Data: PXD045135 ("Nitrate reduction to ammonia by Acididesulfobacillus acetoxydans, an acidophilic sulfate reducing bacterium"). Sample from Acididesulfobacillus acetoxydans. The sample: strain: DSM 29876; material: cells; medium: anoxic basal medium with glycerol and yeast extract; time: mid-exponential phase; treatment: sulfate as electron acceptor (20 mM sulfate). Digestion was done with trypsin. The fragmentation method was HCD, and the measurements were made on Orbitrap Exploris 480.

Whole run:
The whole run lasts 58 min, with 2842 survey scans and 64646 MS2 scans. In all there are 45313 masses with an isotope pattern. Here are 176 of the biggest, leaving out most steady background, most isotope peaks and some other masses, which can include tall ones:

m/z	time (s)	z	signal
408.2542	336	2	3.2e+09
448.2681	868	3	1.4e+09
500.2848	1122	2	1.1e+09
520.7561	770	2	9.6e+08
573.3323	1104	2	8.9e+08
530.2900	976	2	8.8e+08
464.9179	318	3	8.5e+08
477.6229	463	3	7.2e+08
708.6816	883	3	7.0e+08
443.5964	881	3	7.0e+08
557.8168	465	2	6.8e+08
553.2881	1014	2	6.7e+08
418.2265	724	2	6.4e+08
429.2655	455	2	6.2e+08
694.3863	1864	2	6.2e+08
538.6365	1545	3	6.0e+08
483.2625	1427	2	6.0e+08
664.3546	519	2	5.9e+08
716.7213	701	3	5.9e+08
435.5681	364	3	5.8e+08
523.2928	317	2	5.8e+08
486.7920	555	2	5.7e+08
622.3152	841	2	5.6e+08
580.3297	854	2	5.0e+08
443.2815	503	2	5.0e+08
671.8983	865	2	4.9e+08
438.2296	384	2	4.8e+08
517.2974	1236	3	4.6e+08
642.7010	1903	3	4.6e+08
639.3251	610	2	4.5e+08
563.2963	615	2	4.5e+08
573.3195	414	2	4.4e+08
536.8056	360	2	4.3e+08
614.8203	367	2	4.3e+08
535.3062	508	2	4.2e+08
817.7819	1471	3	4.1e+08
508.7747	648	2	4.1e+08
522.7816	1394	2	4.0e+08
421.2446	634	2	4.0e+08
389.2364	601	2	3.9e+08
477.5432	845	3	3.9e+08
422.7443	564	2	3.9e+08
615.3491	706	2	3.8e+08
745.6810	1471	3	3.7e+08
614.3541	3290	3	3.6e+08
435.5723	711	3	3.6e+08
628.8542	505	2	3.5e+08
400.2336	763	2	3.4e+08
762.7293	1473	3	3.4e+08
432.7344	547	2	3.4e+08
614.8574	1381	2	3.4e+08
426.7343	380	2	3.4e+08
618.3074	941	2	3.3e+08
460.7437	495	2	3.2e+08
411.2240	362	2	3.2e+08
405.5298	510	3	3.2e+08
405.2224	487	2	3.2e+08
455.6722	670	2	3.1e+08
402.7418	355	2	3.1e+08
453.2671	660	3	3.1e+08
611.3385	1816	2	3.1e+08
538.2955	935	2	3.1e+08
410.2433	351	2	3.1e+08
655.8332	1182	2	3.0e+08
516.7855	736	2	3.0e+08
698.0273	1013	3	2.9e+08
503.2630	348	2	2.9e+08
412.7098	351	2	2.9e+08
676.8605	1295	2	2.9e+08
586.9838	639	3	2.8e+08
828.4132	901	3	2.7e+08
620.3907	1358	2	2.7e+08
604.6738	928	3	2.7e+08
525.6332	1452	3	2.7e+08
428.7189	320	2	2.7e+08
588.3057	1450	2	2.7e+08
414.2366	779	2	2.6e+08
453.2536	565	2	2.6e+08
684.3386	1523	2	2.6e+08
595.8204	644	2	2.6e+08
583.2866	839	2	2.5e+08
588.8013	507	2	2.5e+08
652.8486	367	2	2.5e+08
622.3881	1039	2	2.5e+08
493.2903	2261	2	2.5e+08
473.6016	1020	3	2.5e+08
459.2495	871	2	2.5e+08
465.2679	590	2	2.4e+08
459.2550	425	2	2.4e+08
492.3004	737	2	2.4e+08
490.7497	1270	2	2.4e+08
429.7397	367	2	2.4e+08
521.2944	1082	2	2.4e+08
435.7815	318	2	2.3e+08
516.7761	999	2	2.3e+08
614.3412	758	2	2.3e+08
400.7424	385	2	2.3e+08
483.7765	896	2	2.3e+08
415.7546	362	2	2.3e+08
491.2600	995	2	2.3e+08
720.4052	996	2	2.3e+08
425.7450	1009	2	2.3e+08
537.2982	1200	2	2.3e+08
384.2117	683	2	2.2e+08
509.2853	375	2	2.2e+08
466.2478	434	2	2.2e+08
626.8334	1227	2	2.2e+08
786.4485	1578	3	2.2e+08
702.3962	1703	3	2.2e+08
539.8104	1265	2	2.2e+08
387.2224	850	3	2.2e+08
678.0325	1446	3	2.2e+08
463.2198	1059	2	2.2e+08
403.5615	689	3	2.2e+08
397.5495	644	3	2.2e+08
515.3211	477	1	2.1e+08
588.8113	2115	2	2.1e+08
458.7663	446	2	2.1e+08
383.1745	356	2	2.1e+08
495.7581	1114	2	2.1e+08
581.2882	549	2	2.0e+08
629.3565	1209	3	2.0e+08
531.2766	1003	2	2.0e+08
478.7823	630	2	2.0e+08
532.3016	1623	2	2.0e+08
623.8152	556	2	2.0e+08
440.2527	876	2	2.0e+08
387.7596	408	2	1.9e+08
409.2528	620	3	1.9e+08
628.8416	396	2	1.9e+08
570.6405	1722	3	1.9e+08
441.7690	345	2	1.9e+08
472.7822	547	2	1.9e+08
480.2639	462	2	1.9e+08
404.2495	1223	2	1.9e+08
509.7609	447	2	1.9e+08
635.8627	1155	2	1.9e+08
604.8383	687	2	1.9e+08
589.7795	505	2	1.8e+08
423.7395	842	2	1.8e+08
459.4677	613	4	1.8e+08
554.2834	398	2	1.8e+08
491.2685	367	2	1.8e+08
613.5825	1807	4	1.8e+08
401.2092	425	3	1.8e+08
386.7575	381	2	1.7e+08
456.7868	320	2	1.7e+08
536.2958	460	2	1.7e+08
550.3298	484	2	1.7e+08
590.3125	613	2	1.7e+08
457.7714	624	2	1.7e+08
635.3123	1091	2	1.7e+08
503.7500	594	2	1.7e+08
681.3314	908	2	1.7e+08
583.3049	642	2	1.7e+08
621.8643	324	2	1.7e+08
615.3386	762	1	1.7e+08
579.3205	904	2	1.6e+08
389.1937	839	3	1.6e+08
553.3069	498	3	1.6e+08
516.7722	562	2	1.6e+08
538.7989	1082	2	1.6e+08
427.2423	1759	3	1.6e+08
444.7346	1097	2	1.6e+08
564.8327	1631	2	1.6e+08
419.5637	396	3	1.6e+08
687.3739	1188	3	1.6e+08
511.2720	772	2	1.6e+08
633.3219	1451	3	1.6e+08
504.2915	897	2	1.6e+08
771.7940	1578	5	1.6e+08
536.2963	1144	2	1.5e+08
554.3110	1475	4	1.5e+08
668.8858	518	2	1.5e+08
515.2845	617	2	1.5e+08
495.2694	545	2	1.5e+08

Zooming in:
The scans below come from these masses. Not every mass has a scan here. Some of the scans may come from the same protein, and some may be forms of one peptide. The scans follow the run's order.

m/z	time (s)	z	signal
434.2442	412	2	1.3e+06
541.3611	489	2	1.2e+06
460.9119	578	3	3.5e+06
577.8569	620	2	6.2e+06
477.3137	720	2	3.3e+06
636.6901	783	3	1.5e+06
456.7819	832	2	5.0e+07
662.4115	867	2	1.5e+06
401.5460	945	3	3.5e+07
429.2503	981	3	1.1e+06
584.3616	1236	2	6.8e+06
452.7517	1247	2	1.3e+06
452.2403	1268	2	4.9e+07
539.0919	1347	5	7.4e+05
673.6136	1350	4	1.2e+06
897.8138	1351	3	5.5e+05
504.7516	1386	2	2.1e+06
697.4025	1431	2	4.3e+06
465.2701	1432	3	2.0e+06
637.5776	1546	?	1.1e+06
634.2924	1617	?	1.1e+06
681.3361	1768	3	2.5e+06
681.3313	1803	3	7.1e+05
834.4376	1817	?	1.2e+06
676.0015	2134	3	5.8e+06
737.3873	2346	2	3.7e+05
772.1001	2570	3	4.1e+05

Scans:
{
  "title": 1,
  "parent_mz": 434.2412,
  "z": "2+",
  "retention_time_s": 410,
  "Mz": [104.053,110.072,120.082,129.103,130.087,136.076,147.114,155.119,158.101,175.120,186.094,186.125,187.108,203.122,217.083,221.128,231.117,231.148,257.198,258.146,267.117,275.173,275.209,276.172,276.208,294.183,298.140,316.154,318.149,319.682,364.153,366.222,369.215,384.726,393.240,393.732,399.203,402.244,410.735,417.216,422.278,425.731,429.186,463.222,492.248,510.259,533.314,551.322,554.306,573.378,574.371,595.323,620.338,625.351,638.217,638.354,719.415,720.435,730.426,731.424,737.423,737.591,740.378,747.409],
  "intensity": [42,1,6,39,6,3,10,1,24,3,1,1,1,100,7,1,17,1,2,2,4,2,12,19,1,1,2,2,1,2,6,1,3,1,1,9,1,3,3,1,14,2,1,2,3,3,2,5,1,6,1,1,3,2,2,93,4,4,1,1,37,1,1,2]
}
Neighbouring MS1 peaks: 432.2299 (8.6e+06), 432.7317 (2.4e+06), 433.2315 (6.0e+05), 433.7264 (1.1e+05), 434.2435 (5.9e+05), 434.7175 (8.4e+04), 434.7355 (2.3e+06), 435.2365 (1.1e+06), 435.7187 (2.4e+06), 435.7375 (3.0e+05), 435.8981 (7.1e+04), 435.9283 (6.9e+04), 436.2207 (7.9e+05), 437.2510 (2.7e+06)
Fragment assignments:
- 104.053: imm(M)
- 129.103: y1-H2O
- 147.114: y1
- 130.087: y1-NH3
- 120.082: imm(F)
- 573.378: y5
- 267.117: a2
- 720.435: y6
- 402.244: precursor-CH4SO(2+)
- 425.731: precursor-NH3(2+)
- 258.146: y2-NH3
- 275.173: y2
Sequence: M[Oxidation]FGKLQK
Confidence in the match: 70%
Other contenders: other (30%)

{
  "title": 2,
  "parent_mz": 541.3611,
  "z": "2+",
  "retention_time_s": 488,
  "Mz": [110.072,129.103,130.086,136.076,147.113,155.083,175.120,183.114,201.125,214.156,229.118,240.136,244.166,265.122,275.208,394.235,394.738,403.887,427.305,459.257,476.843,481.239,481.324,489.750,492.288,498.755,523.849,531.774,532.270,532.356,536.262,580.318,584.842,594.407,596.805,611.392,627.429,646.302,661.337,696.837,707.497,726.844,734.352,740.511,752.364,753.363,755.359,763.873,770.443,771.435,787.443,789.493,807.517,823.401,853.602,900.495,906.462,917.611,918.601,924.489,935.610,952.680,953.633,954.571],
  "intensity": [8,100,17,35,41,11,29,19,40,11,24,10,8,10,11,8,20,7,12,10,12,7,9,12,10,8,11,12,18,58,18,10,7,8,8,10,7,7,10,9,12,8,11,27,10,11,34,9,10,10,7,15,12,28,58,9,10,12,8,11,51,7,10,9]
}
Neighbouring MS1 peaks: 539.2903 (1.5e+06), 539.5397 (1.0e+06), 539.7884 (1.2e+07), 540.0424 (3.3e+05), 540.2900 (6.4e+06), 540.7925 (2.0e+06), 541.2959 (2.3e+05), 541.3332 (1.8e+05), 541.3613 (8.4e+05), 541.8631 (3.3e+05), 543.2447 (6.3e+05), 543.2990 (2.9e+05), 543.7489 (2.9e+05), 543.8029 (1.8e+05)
Fragment assignments:
- 129.103: y1-H2O
- 532.356: precursor-H2O(2+)
- 853.602: y7
- 935.610: b8
- 147.113: y1
- 201.125: a2
- 740.511: y6
- 229.118: b2
- 130.086: y1-NH3
- 789.493: b7-H2O
- 427.305: y7(2+)
- 807.517: b7
- 476.843: y8(2+)
- 917.611: b8-H2O
- 275.208: y2
- 611.392: b5
- 481.324: int. RPVK
- 952.680: y8
- 627.429: y5
Sequence: EVLLRPVKK
Confidence in the match: 99%

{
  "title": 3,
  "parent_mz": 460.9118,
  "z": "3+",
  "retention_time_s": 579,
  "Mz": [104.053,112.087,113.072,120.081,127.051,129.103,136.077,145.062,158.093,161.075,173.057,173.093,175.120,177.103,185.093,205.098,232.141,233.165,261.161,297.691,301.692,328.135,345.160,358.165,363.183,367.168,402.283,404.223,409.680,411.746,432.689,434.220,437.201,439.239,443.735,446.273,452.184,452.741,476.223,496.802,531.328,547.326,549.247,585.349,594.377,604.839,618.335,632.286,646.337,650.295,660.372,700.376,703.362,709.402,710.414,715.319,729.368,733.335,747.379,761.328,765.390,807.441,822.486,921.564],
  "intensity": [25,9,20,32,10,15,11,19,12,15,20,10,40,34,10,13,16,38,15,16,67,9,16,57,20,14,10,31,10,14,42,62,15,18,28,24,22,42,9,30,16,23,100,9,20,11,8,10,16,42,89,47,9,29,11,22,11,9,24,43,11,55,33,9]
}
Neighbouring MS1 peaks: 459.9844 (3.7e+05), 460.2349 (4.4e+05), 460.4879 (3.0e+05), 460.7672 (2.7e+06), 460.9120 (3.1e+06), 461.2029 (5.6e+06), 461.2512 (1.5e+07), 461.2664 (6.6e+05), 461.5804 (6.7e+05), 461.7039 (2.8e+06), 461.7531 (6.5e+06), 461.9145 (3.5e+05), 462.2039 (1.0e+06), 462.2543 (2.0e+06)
Fragment assignments:
- 822.486: y6
- 496.802: y8(2+)
- 709.402: y5
- 547.326: y9(2+)
- 173.057: b2
- 594.377: y4
- 145.062: a2
- 297.691: y4(2+)
- 129.103: y1-H2O
- 411.746: y6(2+)
- 136.077: imm(Y)
- 604.839: y10(2+)
- 921.564: y7
- 112.087: imm(R-NH3)
Sequence: DGDTAVIDYRKK
Confidence in the match: 90%

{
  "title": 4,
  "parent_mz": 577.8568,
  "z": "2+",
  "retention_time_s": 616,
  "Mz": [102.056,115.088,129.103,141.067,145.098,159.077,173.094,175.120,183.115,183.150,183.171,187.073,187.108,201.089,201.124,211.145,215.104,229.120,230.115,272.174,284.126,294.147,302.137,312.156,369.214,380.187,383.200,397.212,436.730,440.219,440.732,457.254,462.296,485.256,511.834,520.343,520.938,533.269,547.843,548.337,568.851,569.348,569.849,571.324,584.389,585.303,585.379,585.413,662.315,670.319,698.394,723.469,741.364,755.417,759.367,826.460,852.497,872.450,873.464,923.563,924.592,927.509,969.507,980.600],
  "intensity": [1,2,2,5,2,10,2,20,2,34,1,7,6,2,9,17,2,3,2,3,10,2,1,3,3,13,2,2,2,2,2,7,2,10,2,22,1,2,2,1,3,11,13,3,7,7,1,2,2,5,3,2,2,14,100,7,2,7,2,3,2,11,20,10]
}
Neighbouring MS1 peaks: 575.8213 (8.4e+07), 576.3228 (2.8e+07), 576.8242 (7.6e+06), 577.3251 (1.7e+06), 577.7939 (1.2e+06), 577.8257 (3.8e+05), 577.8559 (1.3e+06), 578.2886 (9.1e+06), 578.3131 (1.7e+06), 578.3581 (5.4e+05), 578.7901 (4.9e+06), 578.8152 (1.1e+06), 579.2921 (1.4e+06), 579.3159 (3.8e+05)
Fragment assignments: no assignments
Sequence: not identified
A peptide near this m/z would explain some peaks: GEPLPERSAEA (2+), giving b2 187.073, b3 284.126, y5 533.269, y6 662.315, y7 759.367, y8 872.450

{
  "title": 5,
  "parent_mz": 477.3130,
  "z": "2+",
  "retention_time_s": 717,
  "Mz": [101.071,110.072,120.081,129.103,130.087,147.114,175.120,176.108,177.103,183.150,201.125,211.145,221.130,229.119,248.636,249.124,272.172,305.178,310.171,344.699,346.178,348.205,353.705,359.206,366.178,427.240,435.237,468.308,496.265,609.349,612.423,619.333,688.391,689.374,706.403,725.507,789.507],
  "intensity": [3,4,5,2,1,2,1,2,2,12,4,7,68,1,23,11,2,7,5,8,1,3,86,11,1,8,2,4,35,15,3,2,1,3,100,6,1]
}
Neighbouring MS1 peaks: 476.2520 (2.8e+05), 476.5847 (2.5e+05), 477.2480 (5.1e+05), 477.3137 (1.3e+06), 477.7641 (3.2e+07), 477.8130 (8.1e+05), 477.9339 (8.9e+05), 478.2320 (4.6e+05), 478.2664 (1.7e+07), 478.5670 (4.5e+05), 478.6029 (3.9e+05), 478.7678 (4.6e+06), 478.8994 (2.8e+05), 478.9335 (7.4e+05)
Compared with scan 2, the neutral mass is about 128.10 Da lighter. The peaks in common include scan 2's b2 and y1. Shifted by that mass: scan 2's y6 to 612.423 (y5 here), y7 to 725.507 (y6 here).
Fragment assignments:
- 725.507: y6
- 468.308: precursor-H2O(2+)
- 201.125: a2
- 612.423: y5
- 129.103: y1-H2O
- 147.114: y1
- 229.119: b2
- 789.507: b7-H2O
- 130.087: y1-NH3
Sequence: EVLLRPVK
Confidence in the match: 90%
Probable co-eluting peptide: TFPLHSPR (2+), giving y1 175.120, b2 249.124, y2 272.172, b3 346.178, y3 359.206, y4 496.265, y5 609.349, y6 706.403

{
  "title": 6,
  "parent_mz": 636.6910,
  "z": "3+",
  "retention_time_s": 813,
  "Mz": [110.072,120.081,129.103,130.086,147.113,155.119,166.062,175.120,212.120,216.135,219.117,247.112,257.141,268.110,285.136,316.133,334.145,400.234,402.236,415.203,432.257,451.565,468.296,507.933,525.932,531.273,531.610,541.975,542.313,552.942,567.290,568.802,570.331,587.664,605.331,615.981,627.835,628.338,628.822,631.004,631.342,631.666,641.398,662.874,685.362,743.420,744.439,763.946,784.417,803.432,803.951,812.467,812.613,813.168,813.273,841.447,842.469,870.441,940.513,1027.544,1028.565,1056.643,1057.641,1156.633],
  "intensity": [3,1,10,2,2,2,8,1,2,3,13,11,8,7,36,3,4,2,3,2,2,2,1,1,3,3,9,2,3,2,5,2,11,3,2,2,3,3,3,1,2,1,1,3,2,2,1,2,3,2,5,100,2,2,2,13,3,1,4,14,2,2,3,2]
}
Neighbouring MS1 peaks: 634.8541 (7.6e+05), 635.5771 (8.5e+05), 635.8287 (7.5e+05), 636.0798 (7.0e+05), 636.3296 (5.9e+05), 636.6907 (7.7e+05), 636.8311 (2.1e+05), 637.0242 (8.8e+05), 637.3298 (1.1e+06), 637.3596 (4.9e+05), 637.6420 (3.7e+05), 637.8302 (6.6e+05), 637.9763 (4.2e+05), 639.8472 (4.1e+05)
Fragment assignments:
- 812.467: y15(2+)
- 285.136: b2
- 257.141: a2
- 803.951: y15-NH3(2+)
- 110.072: imm(H)
- 587.664: y16(3+)
- 1156.633: y11
- 763.946: y14(2+)
- 432.257: y4
- 175.120: y1
- 468.296: int. PLTR
- 120.081: imm(F)
Sequence: FHPLTRPVAAEKEAVSR
Confidence in the match: 90%
Probable co-eluting peptide: M[Oxidation]VSVGVDPAGPTK (2+), giving y1 147.113, b2 247.112, b3 334.145, y4 402.236, y6 570.331, y9 841.447, y10 940.513, y11 1027.544

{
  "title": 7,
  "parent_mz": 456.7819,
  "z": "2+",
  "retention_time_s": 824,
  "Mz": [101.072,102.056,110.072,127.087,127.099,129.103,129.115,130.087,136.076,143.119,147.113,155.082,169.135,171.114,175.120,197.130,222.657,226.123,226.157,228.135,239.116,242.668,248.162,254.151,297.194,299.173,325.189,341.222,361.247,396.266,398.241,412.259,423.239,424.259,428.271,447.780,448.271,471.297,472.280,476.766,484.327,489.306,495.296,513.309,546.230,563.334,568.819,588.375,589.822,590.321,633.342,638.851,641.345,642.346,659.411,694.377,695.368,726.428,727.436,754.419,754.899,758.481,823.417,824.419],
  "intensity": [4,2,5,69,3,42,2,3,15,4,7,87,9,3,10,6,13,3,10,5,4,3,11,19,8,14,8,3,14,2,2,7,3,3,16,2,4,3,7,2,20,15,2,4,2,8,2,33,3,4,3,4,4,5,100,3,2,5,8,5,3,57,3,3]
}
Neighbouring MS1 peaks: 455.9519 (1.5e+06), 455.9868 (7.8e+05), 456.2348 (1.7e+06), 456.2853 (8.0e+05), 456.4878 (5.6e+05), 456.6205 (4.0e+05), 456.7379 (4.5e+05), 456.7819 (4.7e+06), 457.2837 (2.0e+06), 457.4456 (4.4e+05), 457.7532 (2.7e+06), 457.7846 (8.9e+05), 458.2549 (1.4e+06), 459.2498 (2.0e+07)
Fragment assignments:
- 659.411: y6
- 155.082: b2
- 127.087: a2
- 758.481: y7
- 129.103: y1-H2O
- 588.375: y5
- 254.151: b3
- 428.271: y8(2+)
- 489.306: y4
- 361.247: y3
- 299.173: int. AVQ
- 248.162: y2
- 226.157: a3
- 169.135: int. PV-CO
- 325.189: b4
- 297.194: a4
- 412.259: int. AVQL
- 147.113: y1
- 472.280: y4-NH3
- 197.130: int. PV
- 228.135: int. VQ
- 101.072: imm(Q)
- 448.271: precursor-NH3(2+)
- 143.119: int. VA-CO
- 130.087: y1-NH3
- 424.259: b5
- 471.297: y4-H2O
- 341.222: int. VQL
- 171.114: int. VA
- 447.780: precursor-H2O(2+)
- 398.241: int. VAVQ
- 495.296: int. PVAVQ
- 396.266: a5
Sequence: GPVAVQLTK
Confidence in the match: 99%
Probable co-eluting peptide: THSGYPGGLKEMPYKR (4+), giving y1 175.120, b2 239.116, b5 546.230, y4 563.334, y5 694.377, y6 823.417

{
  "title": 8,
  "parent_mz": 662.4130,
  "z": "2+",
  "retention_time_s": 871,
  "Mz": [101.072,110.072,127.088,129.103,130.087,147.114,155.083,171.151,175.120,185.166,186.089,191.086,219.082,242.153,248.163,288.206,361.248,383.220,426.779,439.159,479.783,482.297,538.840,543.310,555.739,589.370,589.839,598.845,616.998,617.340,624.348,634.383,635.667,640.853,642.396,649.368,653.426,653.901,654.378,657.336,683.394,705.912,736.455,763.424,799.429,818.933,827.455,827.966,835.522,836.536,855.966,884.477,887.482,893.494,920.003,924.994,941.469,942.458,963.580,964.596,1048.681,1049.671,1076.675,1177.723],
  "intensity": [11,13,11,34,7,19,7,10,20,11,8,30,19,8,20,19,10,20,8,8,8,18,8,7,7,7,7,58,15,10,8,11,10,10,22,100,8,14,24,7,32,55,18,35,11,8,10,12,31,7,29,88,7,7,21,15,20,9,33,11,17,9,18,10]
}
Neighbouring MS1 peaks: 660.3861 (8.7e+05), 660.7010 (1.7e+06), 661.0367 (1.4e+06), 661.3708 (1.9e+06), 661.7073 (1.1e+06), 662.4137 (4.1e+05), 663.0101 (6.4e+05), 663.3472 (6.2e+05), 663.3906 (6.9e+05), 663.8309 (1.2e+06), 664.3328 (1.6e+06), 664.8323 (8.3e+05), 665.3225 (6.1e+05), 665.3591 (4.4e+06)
Against scan 7, this peptide measures about 411.26 Da heavier. The peaks in common include that scan's y1, y2 and y3. Moved by the same mass: that scan's b4 to 736.455 (b8 here), b5 to 835.522 (b9 here).
Fragment assignments:
- 129.103: y1-H2O
- 963.580: b10
- 835.522: b9
- 642.396: y6-NH3
- 248.163: y2
- 147.114: y1
- 1076.675: b11
- 482.297: b10(2+)
- 736.455: b8
- 1048.681: a11
- 653.901: precursor-NH3(2+)
- 101.072: imm(Q)
- 1177.723: b12
- 361.248: y3
- 538.840: b11(2+)
- 589.370: b12(2+)
- 130.087: y1-NH3
Sequence: IAARGPVAVQLTK
Confidence in the match: 90%

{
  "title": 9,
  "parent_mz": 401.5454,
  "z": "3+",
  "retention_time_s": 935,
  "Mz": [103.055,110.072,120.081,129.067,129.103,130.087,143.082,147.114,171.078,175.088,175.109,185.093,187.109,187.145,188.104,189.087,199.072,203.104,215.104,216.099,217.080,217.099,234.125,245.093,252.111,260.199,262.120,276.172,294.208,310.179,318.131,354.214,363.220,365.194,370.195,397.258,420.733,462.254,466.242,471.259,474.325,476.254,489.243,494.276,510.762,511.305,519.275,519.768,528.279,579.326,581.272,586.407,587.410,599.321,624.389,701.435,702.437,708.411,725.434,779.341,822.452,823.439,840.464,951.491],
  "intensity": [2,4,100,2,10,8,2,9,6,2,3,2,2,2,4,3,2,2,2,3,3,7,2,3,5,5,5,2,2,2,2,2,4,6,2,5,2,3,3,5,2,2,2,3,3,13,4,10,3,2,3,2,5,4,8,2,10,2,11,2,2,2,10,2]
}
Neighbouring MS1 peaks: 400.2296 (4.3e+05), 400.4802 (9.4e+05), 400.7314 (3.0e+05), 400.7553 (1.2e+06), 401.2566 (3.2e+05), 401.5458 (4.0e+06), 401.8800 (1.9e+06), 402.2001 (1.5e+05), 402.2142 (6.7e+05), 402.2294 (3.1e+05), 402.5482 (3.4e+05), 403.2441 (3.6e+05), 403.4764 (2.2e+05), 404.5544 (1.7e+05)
Fragment assignments:
- 120.081: imm(F)
- 511.305: y4
- 725.434: y6
- 129.103: y1-H2O
- 840.464: y7
- 519.768: y9-NH3(2+)
- 147.114: y1
- 624.389: y5
- 130.087: y1-NH3
- 365.194: int. LNH
- 252.111: int. NH
- 262.120: b2
- 397.258: y3
- 471.259: y8(2+)
- 260.199: y2
- 519.275: y9-H2O(2+)
- 188.104: int. NT-CO
- 110.072: imm(H)
- 363.220: y6(2+)
- 216.099: int. NT
- 494.276: y4-NH3
- 245.093: b2-NH3
- 462.254: y8-H2O(2+)
- 528.279: y9(2+)
- 466.242: int. TLNH
- 318.131: int. TDT
- 420.733: y7(2+)
- 822.452: y7-H2O
- 823.439: y7-NH3
- 234.125: a2
- 708.411: y6-NH3
- 354.214: y6-H2O(2+)
Sequence: FNTDTLNHIK
Confidence in the match: 99%

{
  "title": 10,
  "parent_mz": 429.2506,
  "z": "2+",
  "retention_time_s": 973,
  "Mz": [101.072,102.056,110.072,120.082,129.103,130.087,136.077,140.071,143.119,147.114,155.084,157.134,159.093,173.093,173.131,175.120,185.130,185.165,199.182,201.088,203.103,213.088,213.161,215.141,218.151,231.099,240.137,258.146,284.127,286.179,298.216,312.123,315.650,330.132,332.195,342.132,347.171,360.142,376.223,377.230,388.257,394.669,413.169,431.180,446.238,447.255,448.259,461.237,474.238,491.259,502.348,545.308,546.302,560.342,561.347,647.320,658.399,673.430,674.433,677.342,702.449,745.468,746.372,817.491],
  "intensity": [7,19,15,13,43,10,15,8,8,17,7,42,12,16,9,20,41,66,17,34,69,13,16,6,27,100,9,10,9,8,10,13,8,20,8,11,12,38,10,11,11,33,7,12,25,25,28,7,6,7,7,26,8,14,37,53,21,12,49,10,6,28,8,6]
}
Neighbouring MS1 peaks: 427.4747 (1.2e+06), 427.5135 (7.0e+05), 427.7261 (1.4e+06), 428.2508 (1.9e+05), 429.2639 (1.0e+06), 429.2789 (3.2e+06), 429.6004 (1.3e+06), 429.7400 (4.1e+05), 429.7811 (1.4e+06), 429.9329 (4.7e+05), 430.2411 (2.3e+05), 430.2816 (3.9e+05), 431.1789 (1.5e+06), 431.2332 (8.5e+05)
Fragment assignments: no assignments
Sequence: unassigned

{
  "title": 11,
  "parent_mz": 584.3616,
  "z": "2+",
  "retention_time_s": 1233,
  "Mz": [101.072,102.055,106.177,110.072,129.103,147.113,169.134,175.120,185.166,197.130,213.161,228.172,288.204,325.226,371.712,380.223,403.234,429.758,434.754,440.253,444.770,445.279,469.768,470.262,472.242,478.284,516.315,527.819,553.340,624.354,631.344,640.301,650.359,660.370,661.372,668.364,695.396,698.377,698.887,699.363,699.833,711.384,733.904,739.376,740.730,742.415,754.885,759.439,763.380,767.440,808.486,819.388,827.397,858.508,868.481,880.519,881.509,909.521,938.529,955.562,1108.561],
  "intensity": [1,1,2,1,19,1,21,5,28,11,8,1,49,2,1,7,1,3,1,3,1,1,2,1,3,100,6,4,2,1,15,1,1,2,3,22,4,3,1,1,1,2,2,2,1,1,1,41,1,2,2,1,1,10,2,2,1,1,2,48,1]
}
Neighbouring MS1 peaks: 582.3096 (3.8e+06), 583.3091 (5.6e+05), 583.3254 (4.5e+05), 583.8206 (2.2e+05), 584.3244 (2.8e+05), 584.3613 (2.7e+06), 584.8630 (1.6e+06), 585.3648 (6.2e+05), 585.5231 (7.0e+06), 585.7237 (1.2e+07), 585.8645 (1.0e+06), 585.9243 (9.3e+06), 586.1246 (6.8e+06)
Fragment assignments:
- 478.284: y8(2+)
- 288.204: y2
- 955.562: y8
- 759.439: y6
- 185.166: a2
- 668.364: int. PVKDLD
- 169.134: int. VP-CO
- 631.344: y5
- 197.130: int. VP
- 858.508: y7
- 213.161: b2
- 380.223: y6(2+)
- 516.315: y4
- 175.120: y1
- 527.819: y9(2+)
- 429.758: y7(2+)
- 472.242: int. KDLD
- 440.253: int. PVKD
- 880.519: b8
- 325.226: int. PVK
- 469.768: y8-NH3(2+)
- 553.340: int. PVKDL
- 938.529: y8-NH3
- 371.712: y6-NH3(2+)
- 403.234: y3
- 742.415: y6-NH3
- 228.172: int. VK
Sequence: LVPVKDLDLR
Confidence in the match: 99%

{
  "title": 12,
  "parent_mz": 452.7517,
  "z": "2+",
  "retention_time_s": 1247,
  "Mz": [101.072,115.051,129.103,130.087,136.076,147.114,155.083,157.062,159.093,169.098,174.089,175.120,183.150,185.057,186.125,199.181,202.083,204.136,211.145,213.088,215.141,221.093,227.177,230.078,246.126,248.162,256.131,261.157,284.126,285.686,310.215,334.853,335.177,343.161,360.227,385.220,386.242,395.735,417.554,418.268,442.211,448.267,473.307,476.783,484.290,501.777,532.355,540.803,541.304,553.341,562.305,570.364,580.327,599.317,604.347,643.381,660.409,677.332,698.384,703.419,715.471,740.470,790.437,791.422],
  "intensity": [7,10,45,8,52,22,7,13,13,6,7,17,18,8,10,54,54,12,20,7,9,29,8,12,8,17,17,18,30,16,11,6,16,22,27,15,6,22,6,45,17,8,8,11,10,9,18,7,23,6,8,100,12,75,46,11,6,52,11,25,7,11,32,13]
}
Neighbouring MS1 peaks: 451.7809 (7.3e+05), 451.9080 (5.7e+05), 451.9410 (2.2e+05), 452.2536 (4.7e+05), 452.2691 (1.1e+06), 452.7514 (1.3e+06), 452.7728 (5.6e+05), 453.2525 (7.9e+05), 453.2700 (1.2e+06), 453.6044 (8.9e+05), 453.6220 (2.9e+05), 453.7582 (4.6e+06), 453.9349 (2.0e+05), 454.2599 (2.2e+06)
Fragment assignments:
- 202.083: b2
- 604.347: y5
- 418.268: y4
- 129.103: y1-H2O
- 284.126: b3-NH3
- 703.419: y6
- 147.114: y1
- 248.162: y2
- 159.093: imm(W)
- 185.057: b2-NH3
- 130.087: y1-NH3
- 174.089: a2
Sequence: SNVWGLTK
Confidence in the match: 99%
Probable co-eluting peptide: RIDVDVQTGKVK (3+), giving b3 385.220, b4 484.290, b5 599.317, y6 660.409, b6 698.384

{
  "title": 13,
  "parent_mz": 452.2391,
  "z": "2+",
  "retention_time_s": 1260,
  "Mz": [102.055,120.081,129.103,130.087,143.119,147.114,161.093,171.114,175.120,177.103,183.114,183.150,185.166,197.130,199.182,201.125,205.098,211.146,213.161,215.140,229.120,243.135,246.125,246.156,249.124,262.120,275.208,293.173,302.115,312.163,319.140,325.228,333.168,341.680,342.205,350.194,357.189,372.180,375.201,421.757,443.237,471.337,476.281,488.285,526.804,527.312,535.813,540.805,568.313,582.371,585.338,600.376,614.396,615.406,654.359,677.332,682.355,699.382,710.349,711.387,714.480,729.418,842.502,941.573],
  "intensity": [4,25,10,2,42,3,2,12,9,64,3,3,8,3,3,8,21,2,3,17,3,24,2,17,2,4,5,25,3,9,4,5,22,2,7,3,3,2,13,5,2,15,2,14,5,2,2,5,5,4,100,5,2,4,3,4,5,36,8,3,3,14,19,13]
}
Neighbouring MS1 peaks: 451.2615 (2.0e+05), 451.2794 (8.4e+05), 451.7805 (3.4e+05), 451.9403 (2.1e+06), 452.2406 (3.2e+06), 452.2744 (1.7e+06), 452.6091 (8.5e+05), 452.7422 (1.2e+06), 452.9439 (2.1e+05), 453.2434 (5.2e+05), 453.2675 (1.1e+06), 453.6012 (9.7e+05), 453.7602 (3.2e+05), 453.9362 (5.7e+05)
Fragment assignments:
- 585.338: y5
- 177.103: a2
- 699.382: y6
- 120.081: imm(F)
- 293.173: y5(2+)
- 243.135: int. LE
- 205.098: b2
- 246.156: y2
- 215.140: int. LE-CO
- 488.285: y4
- 375.201: y3
- 175.120: y1
- 568.313: y5-NH3
- 682.355: y6-NH3
- 262.120: int. FN
- 319.140: b3
- 102.055: imm(E)
- 183.150: int. PL-CO
- 357.189: y3-H2O
- 302.115: b3-NH3
- 350.194: y6(2+)
- 443.237: precursor-H2O(2+)
- 211.146: int. PL
- 341.680: y6-NH3(2+)
Sequence: GFNPLEAR
Confidence in the match: 99%
Probable co-eluting peptide: AVIEVLEEPVKK (3+), giving y1 147.114, b2 171.114, y2 275.208, y5 600.376, y6 729.418, y7 842.502, y8 941.573

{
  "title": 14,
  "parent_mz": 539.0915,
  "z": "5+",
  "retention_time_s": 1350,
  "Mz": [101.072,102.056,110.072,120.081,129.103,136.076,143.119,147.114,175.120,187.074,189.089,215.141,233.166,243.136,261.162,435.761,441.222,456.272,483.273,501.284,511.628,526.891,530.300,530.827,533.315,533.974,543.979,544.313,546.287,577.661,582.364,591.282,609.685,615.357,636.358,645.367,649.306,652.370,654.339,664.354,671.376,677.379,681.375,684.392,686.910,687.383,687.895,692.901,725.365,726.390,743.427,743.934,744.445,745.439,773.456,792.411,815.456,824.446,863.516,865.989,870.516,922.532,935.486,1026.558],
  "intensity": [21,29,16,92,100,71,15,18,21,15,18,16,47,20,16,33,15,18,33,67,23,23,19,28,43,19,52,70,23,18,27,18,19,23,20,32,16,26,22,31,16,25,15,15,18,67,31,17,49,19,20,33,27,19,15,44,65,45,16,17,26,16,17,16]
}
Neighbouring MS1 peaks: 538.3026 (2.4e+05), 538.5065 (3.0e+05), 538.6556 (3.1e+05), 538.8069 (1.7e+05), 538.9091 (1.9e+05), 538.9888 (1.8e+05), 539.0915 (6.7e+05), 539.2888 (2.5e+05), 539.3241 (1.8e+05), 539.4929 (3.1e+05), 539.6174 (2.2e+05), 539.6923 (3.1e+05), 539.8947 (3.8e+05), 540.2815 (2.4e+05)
Fragment assignments:
- 129.103: y1-H2O
- 120.081: imm(F)
- 544.313: y14(3+) isotope
- 815.456: y14(2+)
- 543.979: y14(3+)
- 233.166: a2
- 102.056: imm(E)
- 677.379: y18(3+)
- 511.628: y13(3+)
- 615.357: y16(3+)
- 101.072: imm(Q)
- 577.661: y15(3+)
- 147.114: y1
- 591.282: b5
- 456.272: y8(2+)
- 865.989: y15(2+)
- 261.162: b2
- 922.532: y16(2+)
- 110.072: imm(H)
- 1026.558: y9
Sequence: FLSENAGELTPHQLKDVKEHLASK
Confidence in the match: 90%
Probable co-eluting peptide: KLFQAGVPKVEIER (3+), giving y1 175.120, y5 645.367, b7 744.445, y6 773.456, y7 870.516

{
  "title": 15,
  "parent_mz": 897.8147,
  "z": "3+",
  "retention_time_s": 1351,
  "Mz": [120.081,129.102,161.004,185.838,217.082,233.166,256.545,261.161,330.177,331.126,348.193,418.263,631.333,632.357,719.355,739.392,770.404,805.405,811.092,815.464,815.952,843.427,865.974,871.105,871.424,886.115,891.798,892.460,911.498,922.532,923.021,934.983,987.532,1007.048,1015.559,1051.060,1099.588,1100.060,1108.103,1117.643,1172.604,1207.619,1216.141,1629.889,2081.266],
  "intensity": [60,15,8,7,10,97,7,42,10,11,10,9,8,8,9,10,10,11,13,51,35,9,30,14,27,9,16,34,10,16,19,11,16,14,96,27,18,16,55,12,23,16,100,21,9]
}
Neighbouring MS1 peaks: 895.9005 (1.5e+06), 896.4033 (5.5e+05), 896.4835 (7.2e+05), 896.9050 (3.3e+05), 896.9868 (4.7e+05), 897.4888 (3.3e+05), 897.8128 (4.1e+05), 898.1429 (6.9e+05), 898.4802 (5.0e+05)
The same neutral mass as scan 14, at another charge and at about the same time. Recurring here: scan 14's b2, y14(2+), y15(2+) and y16(2+).
Fragment assignments:
- 1216.141: y22(2+)
- 233.166: a2
- 1015.559: y18(2+)
- 120.081: imm(F)
- 1108.103: y20(2+)
- 815.464: y14(2+)
- 261.161: b2
- 865.974: y15(2+)
- 1051.060: y19(2+)
- 1172.604: y21(2+)
- 1629.889: y14
- 1099.588: y20-NH3(2+)
- 922.532: y16(2+)
- 891.798: precursor-H2O(3+)
- 1207.619: y22-NH3(2+)
- 129.102: y1-H2O
- 1007.048: y18-NH3(2+)
- 811.092: y22(3+)
- 331.126: int. SEN
- 217.082: int. SE
- 330.177: b3-H2O
- 348.193: b3
- 418.263: y4
Sequence: FLSENAGELTPHQLKDVKEHLASK
Confidence in the match: 90%

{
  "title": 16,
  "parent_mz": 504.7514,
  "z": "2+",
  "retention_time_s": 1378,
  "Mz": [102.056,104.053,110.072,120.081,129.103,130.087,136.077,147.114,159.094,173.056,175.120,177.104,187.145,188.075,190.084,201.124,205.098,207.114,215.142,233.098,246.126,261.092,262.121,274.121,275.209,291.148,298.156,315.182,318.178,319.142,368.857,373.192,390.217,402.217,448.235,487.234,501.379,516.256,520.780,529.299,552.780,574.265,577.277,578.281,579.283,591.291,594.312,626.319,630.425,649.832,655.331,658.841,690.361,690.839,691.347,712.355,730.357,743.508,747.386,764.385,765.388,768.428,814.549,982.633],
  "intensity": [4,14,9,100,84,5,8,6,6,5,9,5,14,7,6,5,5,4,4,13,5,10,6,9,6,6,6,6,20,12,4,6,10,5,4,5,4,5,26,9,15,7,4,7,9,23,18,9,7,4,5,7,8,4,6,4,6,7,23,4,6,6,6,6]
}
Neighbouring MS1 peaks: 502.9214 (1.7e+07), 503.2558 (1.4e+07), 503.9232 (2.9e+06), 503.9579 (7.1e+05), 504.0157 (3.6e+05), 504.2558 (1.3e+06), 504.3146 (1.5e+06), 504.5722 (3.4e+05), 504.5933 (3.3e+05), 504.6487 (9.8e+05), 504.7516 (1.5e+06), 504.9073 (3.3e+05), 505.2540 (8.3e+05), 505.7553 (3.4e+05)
Fragment assignments:
- 120.081: imm(F)
- 591.291: y5
- 747.386: y7
- 318.178: y3
- 319.142: b4
- 690.361: y6
- 574.265: y5-NH3
- 159.094: imm(W)
- 373.192: int. VSW
- 190.084: y2
- 730.357: y7-NH3
- 262.121: b3
- 291.148: a4
- 402.217: int. SWK
- 487.234: b6-H2O
- 173.056: y2-NH3
- 516.256: int. SWKN
Sequence: GGFGVSWKNG
Confidence in the match: 99%
Probable co-eluting peptide: AKTIDPAALELLKK (3+), giving y1 147.114, y2 275.209, y4 501.379, b5 529.299, y5 630.425, y6 743.508, b8 768.428, y7 814.549, y9 982.633

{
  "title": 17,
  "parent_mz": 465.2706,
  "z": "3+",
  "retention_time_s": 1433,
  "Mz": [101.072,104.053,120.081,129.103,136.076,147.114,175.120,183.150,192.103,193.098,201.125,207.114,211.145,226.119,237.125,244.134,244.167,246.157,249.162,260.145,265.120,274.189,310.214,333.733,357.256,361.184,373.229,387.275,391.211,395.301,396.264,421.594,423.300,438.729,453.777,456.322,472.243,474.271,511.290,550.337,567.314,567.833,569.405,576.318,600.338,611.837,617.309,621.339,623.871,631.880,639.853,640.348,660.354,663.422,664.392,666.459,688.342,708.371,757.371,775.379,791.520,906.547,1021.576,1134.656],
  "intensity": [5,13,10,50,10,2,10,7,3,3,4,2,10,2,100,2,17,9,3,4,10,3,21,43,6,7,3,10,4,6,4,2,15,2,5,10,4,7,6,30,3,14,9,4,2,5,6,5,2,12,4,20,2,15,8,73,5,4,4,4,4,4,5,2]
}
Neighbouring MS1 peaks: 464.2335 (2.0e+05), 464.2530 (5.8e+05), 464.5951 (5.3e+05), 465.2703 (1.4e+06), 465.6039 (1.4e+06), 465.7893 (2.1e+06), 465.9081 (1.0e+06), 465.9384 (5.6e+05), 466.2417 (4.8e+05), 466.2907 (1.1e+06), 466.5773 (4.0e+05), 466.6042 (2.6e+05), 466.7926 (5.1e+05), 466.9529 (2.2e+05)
Fragment assignments:
- 550.337: y4
- 663.422: y5
- 567.833: y9(2+)
- 104.053: imm(M)
- 631.880: y10(2+)
- 175.120: y1
- 136.076: imm(Y)
- 387.275: y3
- 511.290: y8(2+)
- 453.777: y7(2+)
- 1021.576: y8
- 396.264: y6(2+)
- 260.145: b2
- 906.547: y7
- 472.243: int. KLDD
- 791.520: y6
- 274.189: y2
- 373.229: b3
- 1134.656: y9
Sequence: MKLDDKLYLVR
Confidence in the match: 99%
Probable co-eluting peptide: SRFPEASFIDAR (3+), giving y2 246.157, y3 361.184, b3 391.211, y4 474.271, b5 617.309, y5 621.339, b6 688.342, y6 708.371, b7 775.379

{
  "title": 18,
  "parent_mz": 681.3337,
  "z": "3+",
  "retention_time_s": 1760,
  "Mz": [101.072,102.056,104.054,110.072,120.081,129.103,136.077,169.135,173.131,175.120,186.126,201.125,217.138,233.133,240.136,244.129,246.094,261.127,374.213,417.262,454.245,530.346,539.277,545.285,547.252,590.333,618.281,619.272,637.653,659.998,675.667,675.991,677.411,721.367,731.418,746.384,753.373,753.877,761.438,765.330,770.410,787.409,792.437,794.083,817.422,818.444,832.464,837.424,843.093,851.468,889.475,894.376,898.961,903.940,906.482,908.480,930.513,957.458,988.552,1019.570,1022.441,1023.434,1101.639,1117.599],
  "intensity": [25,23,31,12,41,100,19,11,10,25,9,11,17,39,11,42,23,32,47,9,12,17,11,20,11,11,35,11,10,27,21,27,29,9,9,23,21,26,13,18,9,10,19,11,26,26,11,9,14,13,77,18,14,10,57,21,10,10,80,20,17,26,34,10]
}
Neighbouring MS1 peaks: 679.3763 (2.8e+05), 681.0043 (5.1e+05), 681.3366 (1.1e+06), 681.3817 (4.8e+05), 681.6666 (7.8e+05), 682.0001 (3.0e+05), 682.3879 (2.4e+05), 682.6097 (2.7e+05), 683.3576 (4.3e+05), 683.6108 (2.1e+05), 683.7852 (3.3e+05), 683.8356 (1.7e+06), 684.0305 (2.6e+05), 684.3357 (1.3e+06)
Fragment assignments:
- 104.054: imm(M)
- 659.998: precursor-CH4SO(3+)
- 753.877: y13(2+) isotope
- 817.422: y7
- 175.120: y1
- 102.056: imm(E)
- 746.384: y6
- 246.094: b2
- 753.373: y13(2+)
- 545.285: y14(3+)
- 136.077: imm(Y)
- 898.961: y15(2+)
- 539.277: y9(2+)
- 547.252: y4
- 930.513: y8
- 637.653: y16(3+)
Sequence: MNYKDIAEM[Oxidation]LAKAENER
Confidence in the match: 99%
Probable co-eluting peptide: KENMDFEQINDFLNKR (3+), giving y3 417.262, y4 530.346, y5 677.411, b6 765.330, y6 792.437, b7 894.376, y7 906.482, y8 1019.570

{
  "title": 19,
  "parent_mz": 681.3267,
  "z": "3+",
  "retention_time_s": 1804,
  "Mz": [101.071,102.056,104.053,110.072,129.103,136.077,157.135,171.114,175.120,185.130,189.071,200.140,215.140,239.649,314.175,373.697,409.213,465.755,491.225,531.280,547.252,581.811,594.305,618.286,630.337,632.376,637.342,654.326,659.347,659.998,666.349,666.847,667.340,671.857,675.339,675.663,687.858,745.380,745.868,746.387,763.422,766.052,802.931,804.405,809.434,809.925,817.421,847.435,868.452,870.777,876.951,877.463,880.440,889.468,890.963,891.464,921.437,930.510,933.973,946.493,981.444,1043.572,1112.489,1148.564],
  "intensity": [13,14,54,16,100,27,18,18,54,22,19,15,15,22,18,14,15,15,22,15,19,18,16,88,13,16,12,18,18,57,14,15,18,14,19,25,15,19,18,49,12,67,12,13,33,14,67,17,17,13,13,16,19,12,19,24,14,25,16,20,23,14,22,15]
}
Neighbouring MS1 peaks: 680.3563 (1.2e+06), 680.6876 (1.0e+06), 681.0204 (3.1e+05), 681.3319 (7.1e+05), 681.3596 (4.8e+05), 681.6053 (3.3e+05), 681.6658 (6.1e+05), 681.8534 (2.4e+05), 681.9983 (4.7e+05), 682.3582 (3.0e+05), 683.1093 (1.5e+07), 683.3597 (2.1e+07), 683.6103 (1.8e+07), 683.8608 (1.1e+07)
Same precursor as scan 18. A modification may sit on another residue here, which would move the fragments between the two sites. Recurring here: scan 18's y1, y4, y6, y7 and y8.
Fragment assignments:
- 618.286: y5
- 817.421: y7
- 659.998: precursor-CH4SO(3+)
- 175.120: y1
- 104.053: imm(M)
- 746.387: y6
- 809.434: y14(2+)
- 136.077: imm(Y)
- 675.663: precursor-NH3(3+)
- 930.510: y8
- 891.464: y15(2+) isotope
- 981.444: b8
- 1112.489: b9
- 491.225: b8(2+)
- 745.380: y13(2+)
- 675.339: precursor-H2O(3+)
- 547.252: y4
- 890.963: y15(2+)
- 314.175: int. IAE
- 594.305: y15(3+)
- 409.213: y7(2+)
- 531.280: y9(2+)
- 687.858: y12(2+)
- 465.755: y8(2+)
- 373.697: y6(2+)
- 102.056: imm(E)
Sequence: M[Oxidation]NYKDIAEMLAKAENER
Confidence in the match: 90%

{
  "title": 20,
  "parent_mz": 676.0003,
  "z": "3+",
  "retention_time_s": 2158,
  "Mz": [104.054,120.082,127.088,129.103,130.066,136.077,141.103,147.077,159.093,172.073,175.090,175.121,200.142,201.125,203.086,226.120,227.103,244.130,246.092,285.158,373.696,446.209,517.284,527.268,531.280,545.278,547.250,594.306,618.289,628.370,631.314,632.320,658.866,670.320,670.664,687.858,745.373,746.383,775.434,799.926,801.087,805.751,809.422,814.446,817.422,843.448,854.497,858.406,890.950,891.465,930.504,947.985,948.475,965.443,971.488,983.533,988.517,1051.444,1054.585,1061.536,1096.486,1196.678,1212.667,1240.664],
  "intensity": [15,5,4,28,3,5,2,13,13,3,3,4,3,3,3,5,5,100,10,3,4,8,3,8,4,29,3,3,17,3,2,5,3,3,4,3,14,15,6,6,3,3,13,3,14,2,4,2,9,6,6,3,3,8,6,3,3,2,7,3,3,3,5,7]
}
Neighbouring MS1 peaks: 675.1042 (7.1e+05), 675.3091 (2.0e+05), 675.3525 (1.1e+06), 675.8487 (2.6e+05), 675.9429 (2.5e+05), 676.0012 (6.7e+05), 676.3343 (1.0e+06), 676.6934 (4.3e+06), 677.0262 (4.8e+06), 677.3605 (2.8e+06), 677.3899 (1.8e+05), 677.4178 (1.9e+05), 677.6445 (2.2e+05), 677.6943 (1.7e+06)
Compared with scan 19, the neutral mass is about 15.98 Da lighter. The peaks in common include scan 19's y7, y8, y9(2+), y12(2+), y13(2+), y14(2+), y15(2+) and y15(3+). Moved by the same mass: that scan's b8 to 965.443, b9 to 1096.486.
Fragment assignments:
- 618.289: y5
- 746.383: y6
- 104.054: imm(M)
- 817.422: y7
- 745.373: y13(2+)
- 809.422: y14(2+)
- 246.092: b2
- 890.950: y15(2+)
- 965.443: b8
- 930.504: y8
- 632.320: y16(3+)
- 136.077: imm(Y)
- 175.121: y1
- 373.696: y6(2+)
- 531.280: y9(2+)
- 547.250: y4
- 594.306: y15(3+)
- 947.985: y16(2+)
- 1096.486: b9
- 687.858: y12(2+)
- 1061.536: y9
- 670.320: precursor-NH3(3+)
- 631.314: y11(2+)
Sequence: MNYKDIAEMLAKAENER
Confidence in the match: 99%
Probable co-eluting peptide: AMDKVPTDIKSLVEAWPQ (3+), giving y1 147.077, b2 203.086, y2 244.130, b4 446.209, b5 545.278, b8 858.406, b9 971.488

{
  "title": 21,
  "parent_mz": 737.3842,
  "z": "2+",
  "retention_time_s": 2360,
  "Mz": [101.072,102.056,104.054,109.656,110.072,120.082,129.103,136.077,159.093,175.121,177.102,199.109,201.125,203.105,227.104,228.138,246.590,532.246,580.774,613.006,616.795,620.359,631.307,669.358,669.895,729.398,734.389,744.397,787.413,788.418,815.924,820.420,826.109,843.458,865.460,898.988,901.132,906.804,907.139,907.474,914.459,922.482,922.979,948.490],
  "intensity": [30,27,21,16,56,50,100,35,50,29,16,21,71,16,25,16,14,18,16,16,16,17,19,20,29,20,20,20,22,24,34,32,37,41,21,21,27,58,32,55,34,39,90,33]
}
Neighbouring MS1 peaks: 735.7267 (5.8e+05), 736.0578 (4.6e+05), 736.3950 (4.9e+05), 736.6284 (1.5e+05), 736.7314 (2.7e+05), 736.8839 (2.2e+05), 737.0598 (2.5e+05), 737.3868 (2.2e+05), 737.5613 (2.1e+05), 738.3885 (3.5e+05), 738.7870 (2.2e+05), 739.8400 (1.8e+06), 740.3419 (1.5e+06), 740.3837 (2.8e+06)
Fragment assignments: no assignments
Sequence: unknown

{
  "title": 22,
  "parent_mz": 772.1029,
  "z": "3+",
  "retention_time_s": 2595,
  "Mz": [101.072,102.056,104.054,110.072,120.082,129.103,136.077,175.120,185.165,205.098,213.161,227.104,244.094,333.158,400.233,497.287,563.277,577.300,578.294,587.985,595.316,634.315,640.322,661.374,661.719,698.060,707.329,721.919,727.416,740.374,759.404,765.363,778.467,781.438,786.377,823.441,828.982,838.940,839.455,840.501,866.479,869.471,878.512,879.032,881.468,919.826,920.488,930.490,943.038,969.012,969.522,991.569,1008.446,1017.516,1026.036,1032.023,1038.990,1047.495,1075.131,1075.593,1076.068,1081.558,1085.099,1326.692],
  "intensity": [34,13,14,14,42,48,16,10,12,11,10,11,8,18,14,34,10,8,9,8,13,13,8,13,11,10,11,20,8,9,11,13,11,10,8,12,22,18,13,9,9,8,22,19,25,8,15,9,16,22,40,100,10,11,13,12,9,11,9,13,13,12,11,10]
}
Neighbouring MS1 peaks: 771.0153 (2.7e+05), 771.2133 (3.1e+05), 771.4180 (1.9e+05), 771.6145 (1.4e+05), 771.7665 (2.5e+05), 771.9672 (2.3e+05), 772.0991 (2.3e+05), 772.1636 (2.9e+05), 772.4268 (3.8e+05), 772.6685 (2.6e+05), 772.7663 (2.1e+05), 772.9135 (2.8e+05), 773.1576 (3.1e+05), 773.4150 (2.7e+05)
Fragment assignments:
- 991.569: y19(2+)
- 120.082: imm(F)
- 101.072: imm(Q)
- 828.982: y16(2+)
- 878.512: y17(2+)
- 721.919: y14(2+)
- 333.158: b3
- 943.038: y18(2+)
- 102.056: imm(E)
- 1075.593: y21-NH3(2+)
- 778.467: y15(2+)
- 205.098: b2
- 175.120: y1
- 640.322: b6-H2O
Sequence: FGQPEVTLGLLAGFGGTQRLPR
Confidence in the match: 90%
Probable co-eluting peptide: TREGNDLWNEMKESGVIDKMSMVFGQMNEPPGAR (5+), giving y4 400.233, y5 497.287, y7 740.374, b7 786.377

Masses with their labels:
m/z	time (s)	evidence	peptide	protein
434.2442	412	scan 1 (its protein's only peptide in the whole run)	M[Oxidation]FGKLQK (uncertain)	Sporulation protein YqfC (A0A8S0XDF9), if the peptide is right (rests on one peptide)
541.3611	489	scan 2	EVLLRPVKK	pyrB
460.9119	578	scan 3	DGDTAVIDYRKK	gltX
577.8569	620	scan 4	unlabelled	-
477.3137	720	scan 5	EVLLRPVK	pyrB
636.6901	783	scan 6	FHPLTRPVAAEKEAVSR	Amidohydrolase family (A0A8S0Y4I6)
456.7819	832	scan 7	GPVAVQLTK	short-chain-enoyl-CoA hydratase (A0A8S0W3R2)
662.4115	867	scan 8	IAARGPVAVQLTK	short-chain-enoyl-CoA hydratase (A0A8S0W3R2)
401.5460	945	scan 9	FNTDTLNHIK	Ferredoxin-like protein (A0A8S0WPF0)
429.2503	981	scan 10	unlabelled	-
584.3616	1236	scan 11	LVPVKDLDLR	2-hydroxyhexa-2,4-dienoate hydratase (A0A8S0X4M9)
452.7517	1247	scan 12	SNVWGLTK	pyrB
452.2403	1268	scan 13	GFNPLEAR	short-chain-enoyl-CoA hydratase (A0A8S0W3R2)
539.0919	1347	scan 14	FLSENAGELTPHQLKDVKEHLASK	Uncharacterized protein (A0A8S0VXD1)
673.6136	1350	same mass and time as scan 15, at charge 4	FLSENAGELTPHQLKDVKEHLASK	Uncharacterized protein (A0A8S0VXD1)
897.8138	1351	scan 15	FLSENAGELTPHQLKDVKEHLASK	Uncharacterized protein (A0A8S0VXD1)
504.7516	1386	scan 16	GGFGVSWKNG	Ferredoxin-like protein (A0A8S0WPF0)
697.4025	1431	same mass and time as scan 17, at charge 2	MKLDDKLYLVR	Ferredoxin-like protein (A0A8S0WPF0)
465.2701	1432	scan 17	MKLDDKLYLVR	Ferredoxin-like protein (A0A8S0WPF0)
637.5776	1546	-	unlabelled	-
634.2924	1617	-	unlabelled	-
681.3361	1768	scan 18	MNYKDIAEM[Oxidation]LAKAENER	2-hydroxyhexa-2,4-dienoate hydratase (A0A8S0X4M9)
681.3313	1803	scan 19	M[Oxidation]NYKDIAEMLAKAENER	2-hydroxyhexa-2,4-dienoate hydratase (A0A8S0X4M9)
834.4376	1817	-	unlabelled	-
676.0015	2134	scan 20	MNYKDIAEMLAKAENER	2-hydroxyhexa-2,4-dienoate hydratase (A0A8S0X4M9)
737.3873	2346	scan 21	unlabelled	-
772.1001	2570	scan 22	FGQPEVTLGLLAGFGGTQRLPR	short-chain-enoyl-CoA hydratase (A0A8S0W3R2)

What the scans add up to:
- Scans 2, 5 and 12: 3 peptides of Aspartate carbamoyltransferase (pyrB, A0A8S0W9S8). These scans cover residues 30-38 and 172-179 of its 310 residues.
- Scans 7, 8, 13 and 22: 4 peptides of short-chain-enoyl-CoA hydratase (DEACI_2589, A0A8S0W3R2). These scans cover residues 74-81, 131-152 and 200-212 of its 261 residues.
- Scans 9, 16 and 17: 3 peptides of Ferredoxin-like protein (DEACI_2544, A0A8S0WPF0). These scans cover residues 1-21 and 83-92 of its 92 residues.
- Scans 11, 18, 19 and 20: 2 peptides of 2-hydroxyhexa-2,4-dienoate hydratase (DEACI_1573, A0A8S0X4M9). These scans cover residues 1-17 and 167-176 of its 257 residues.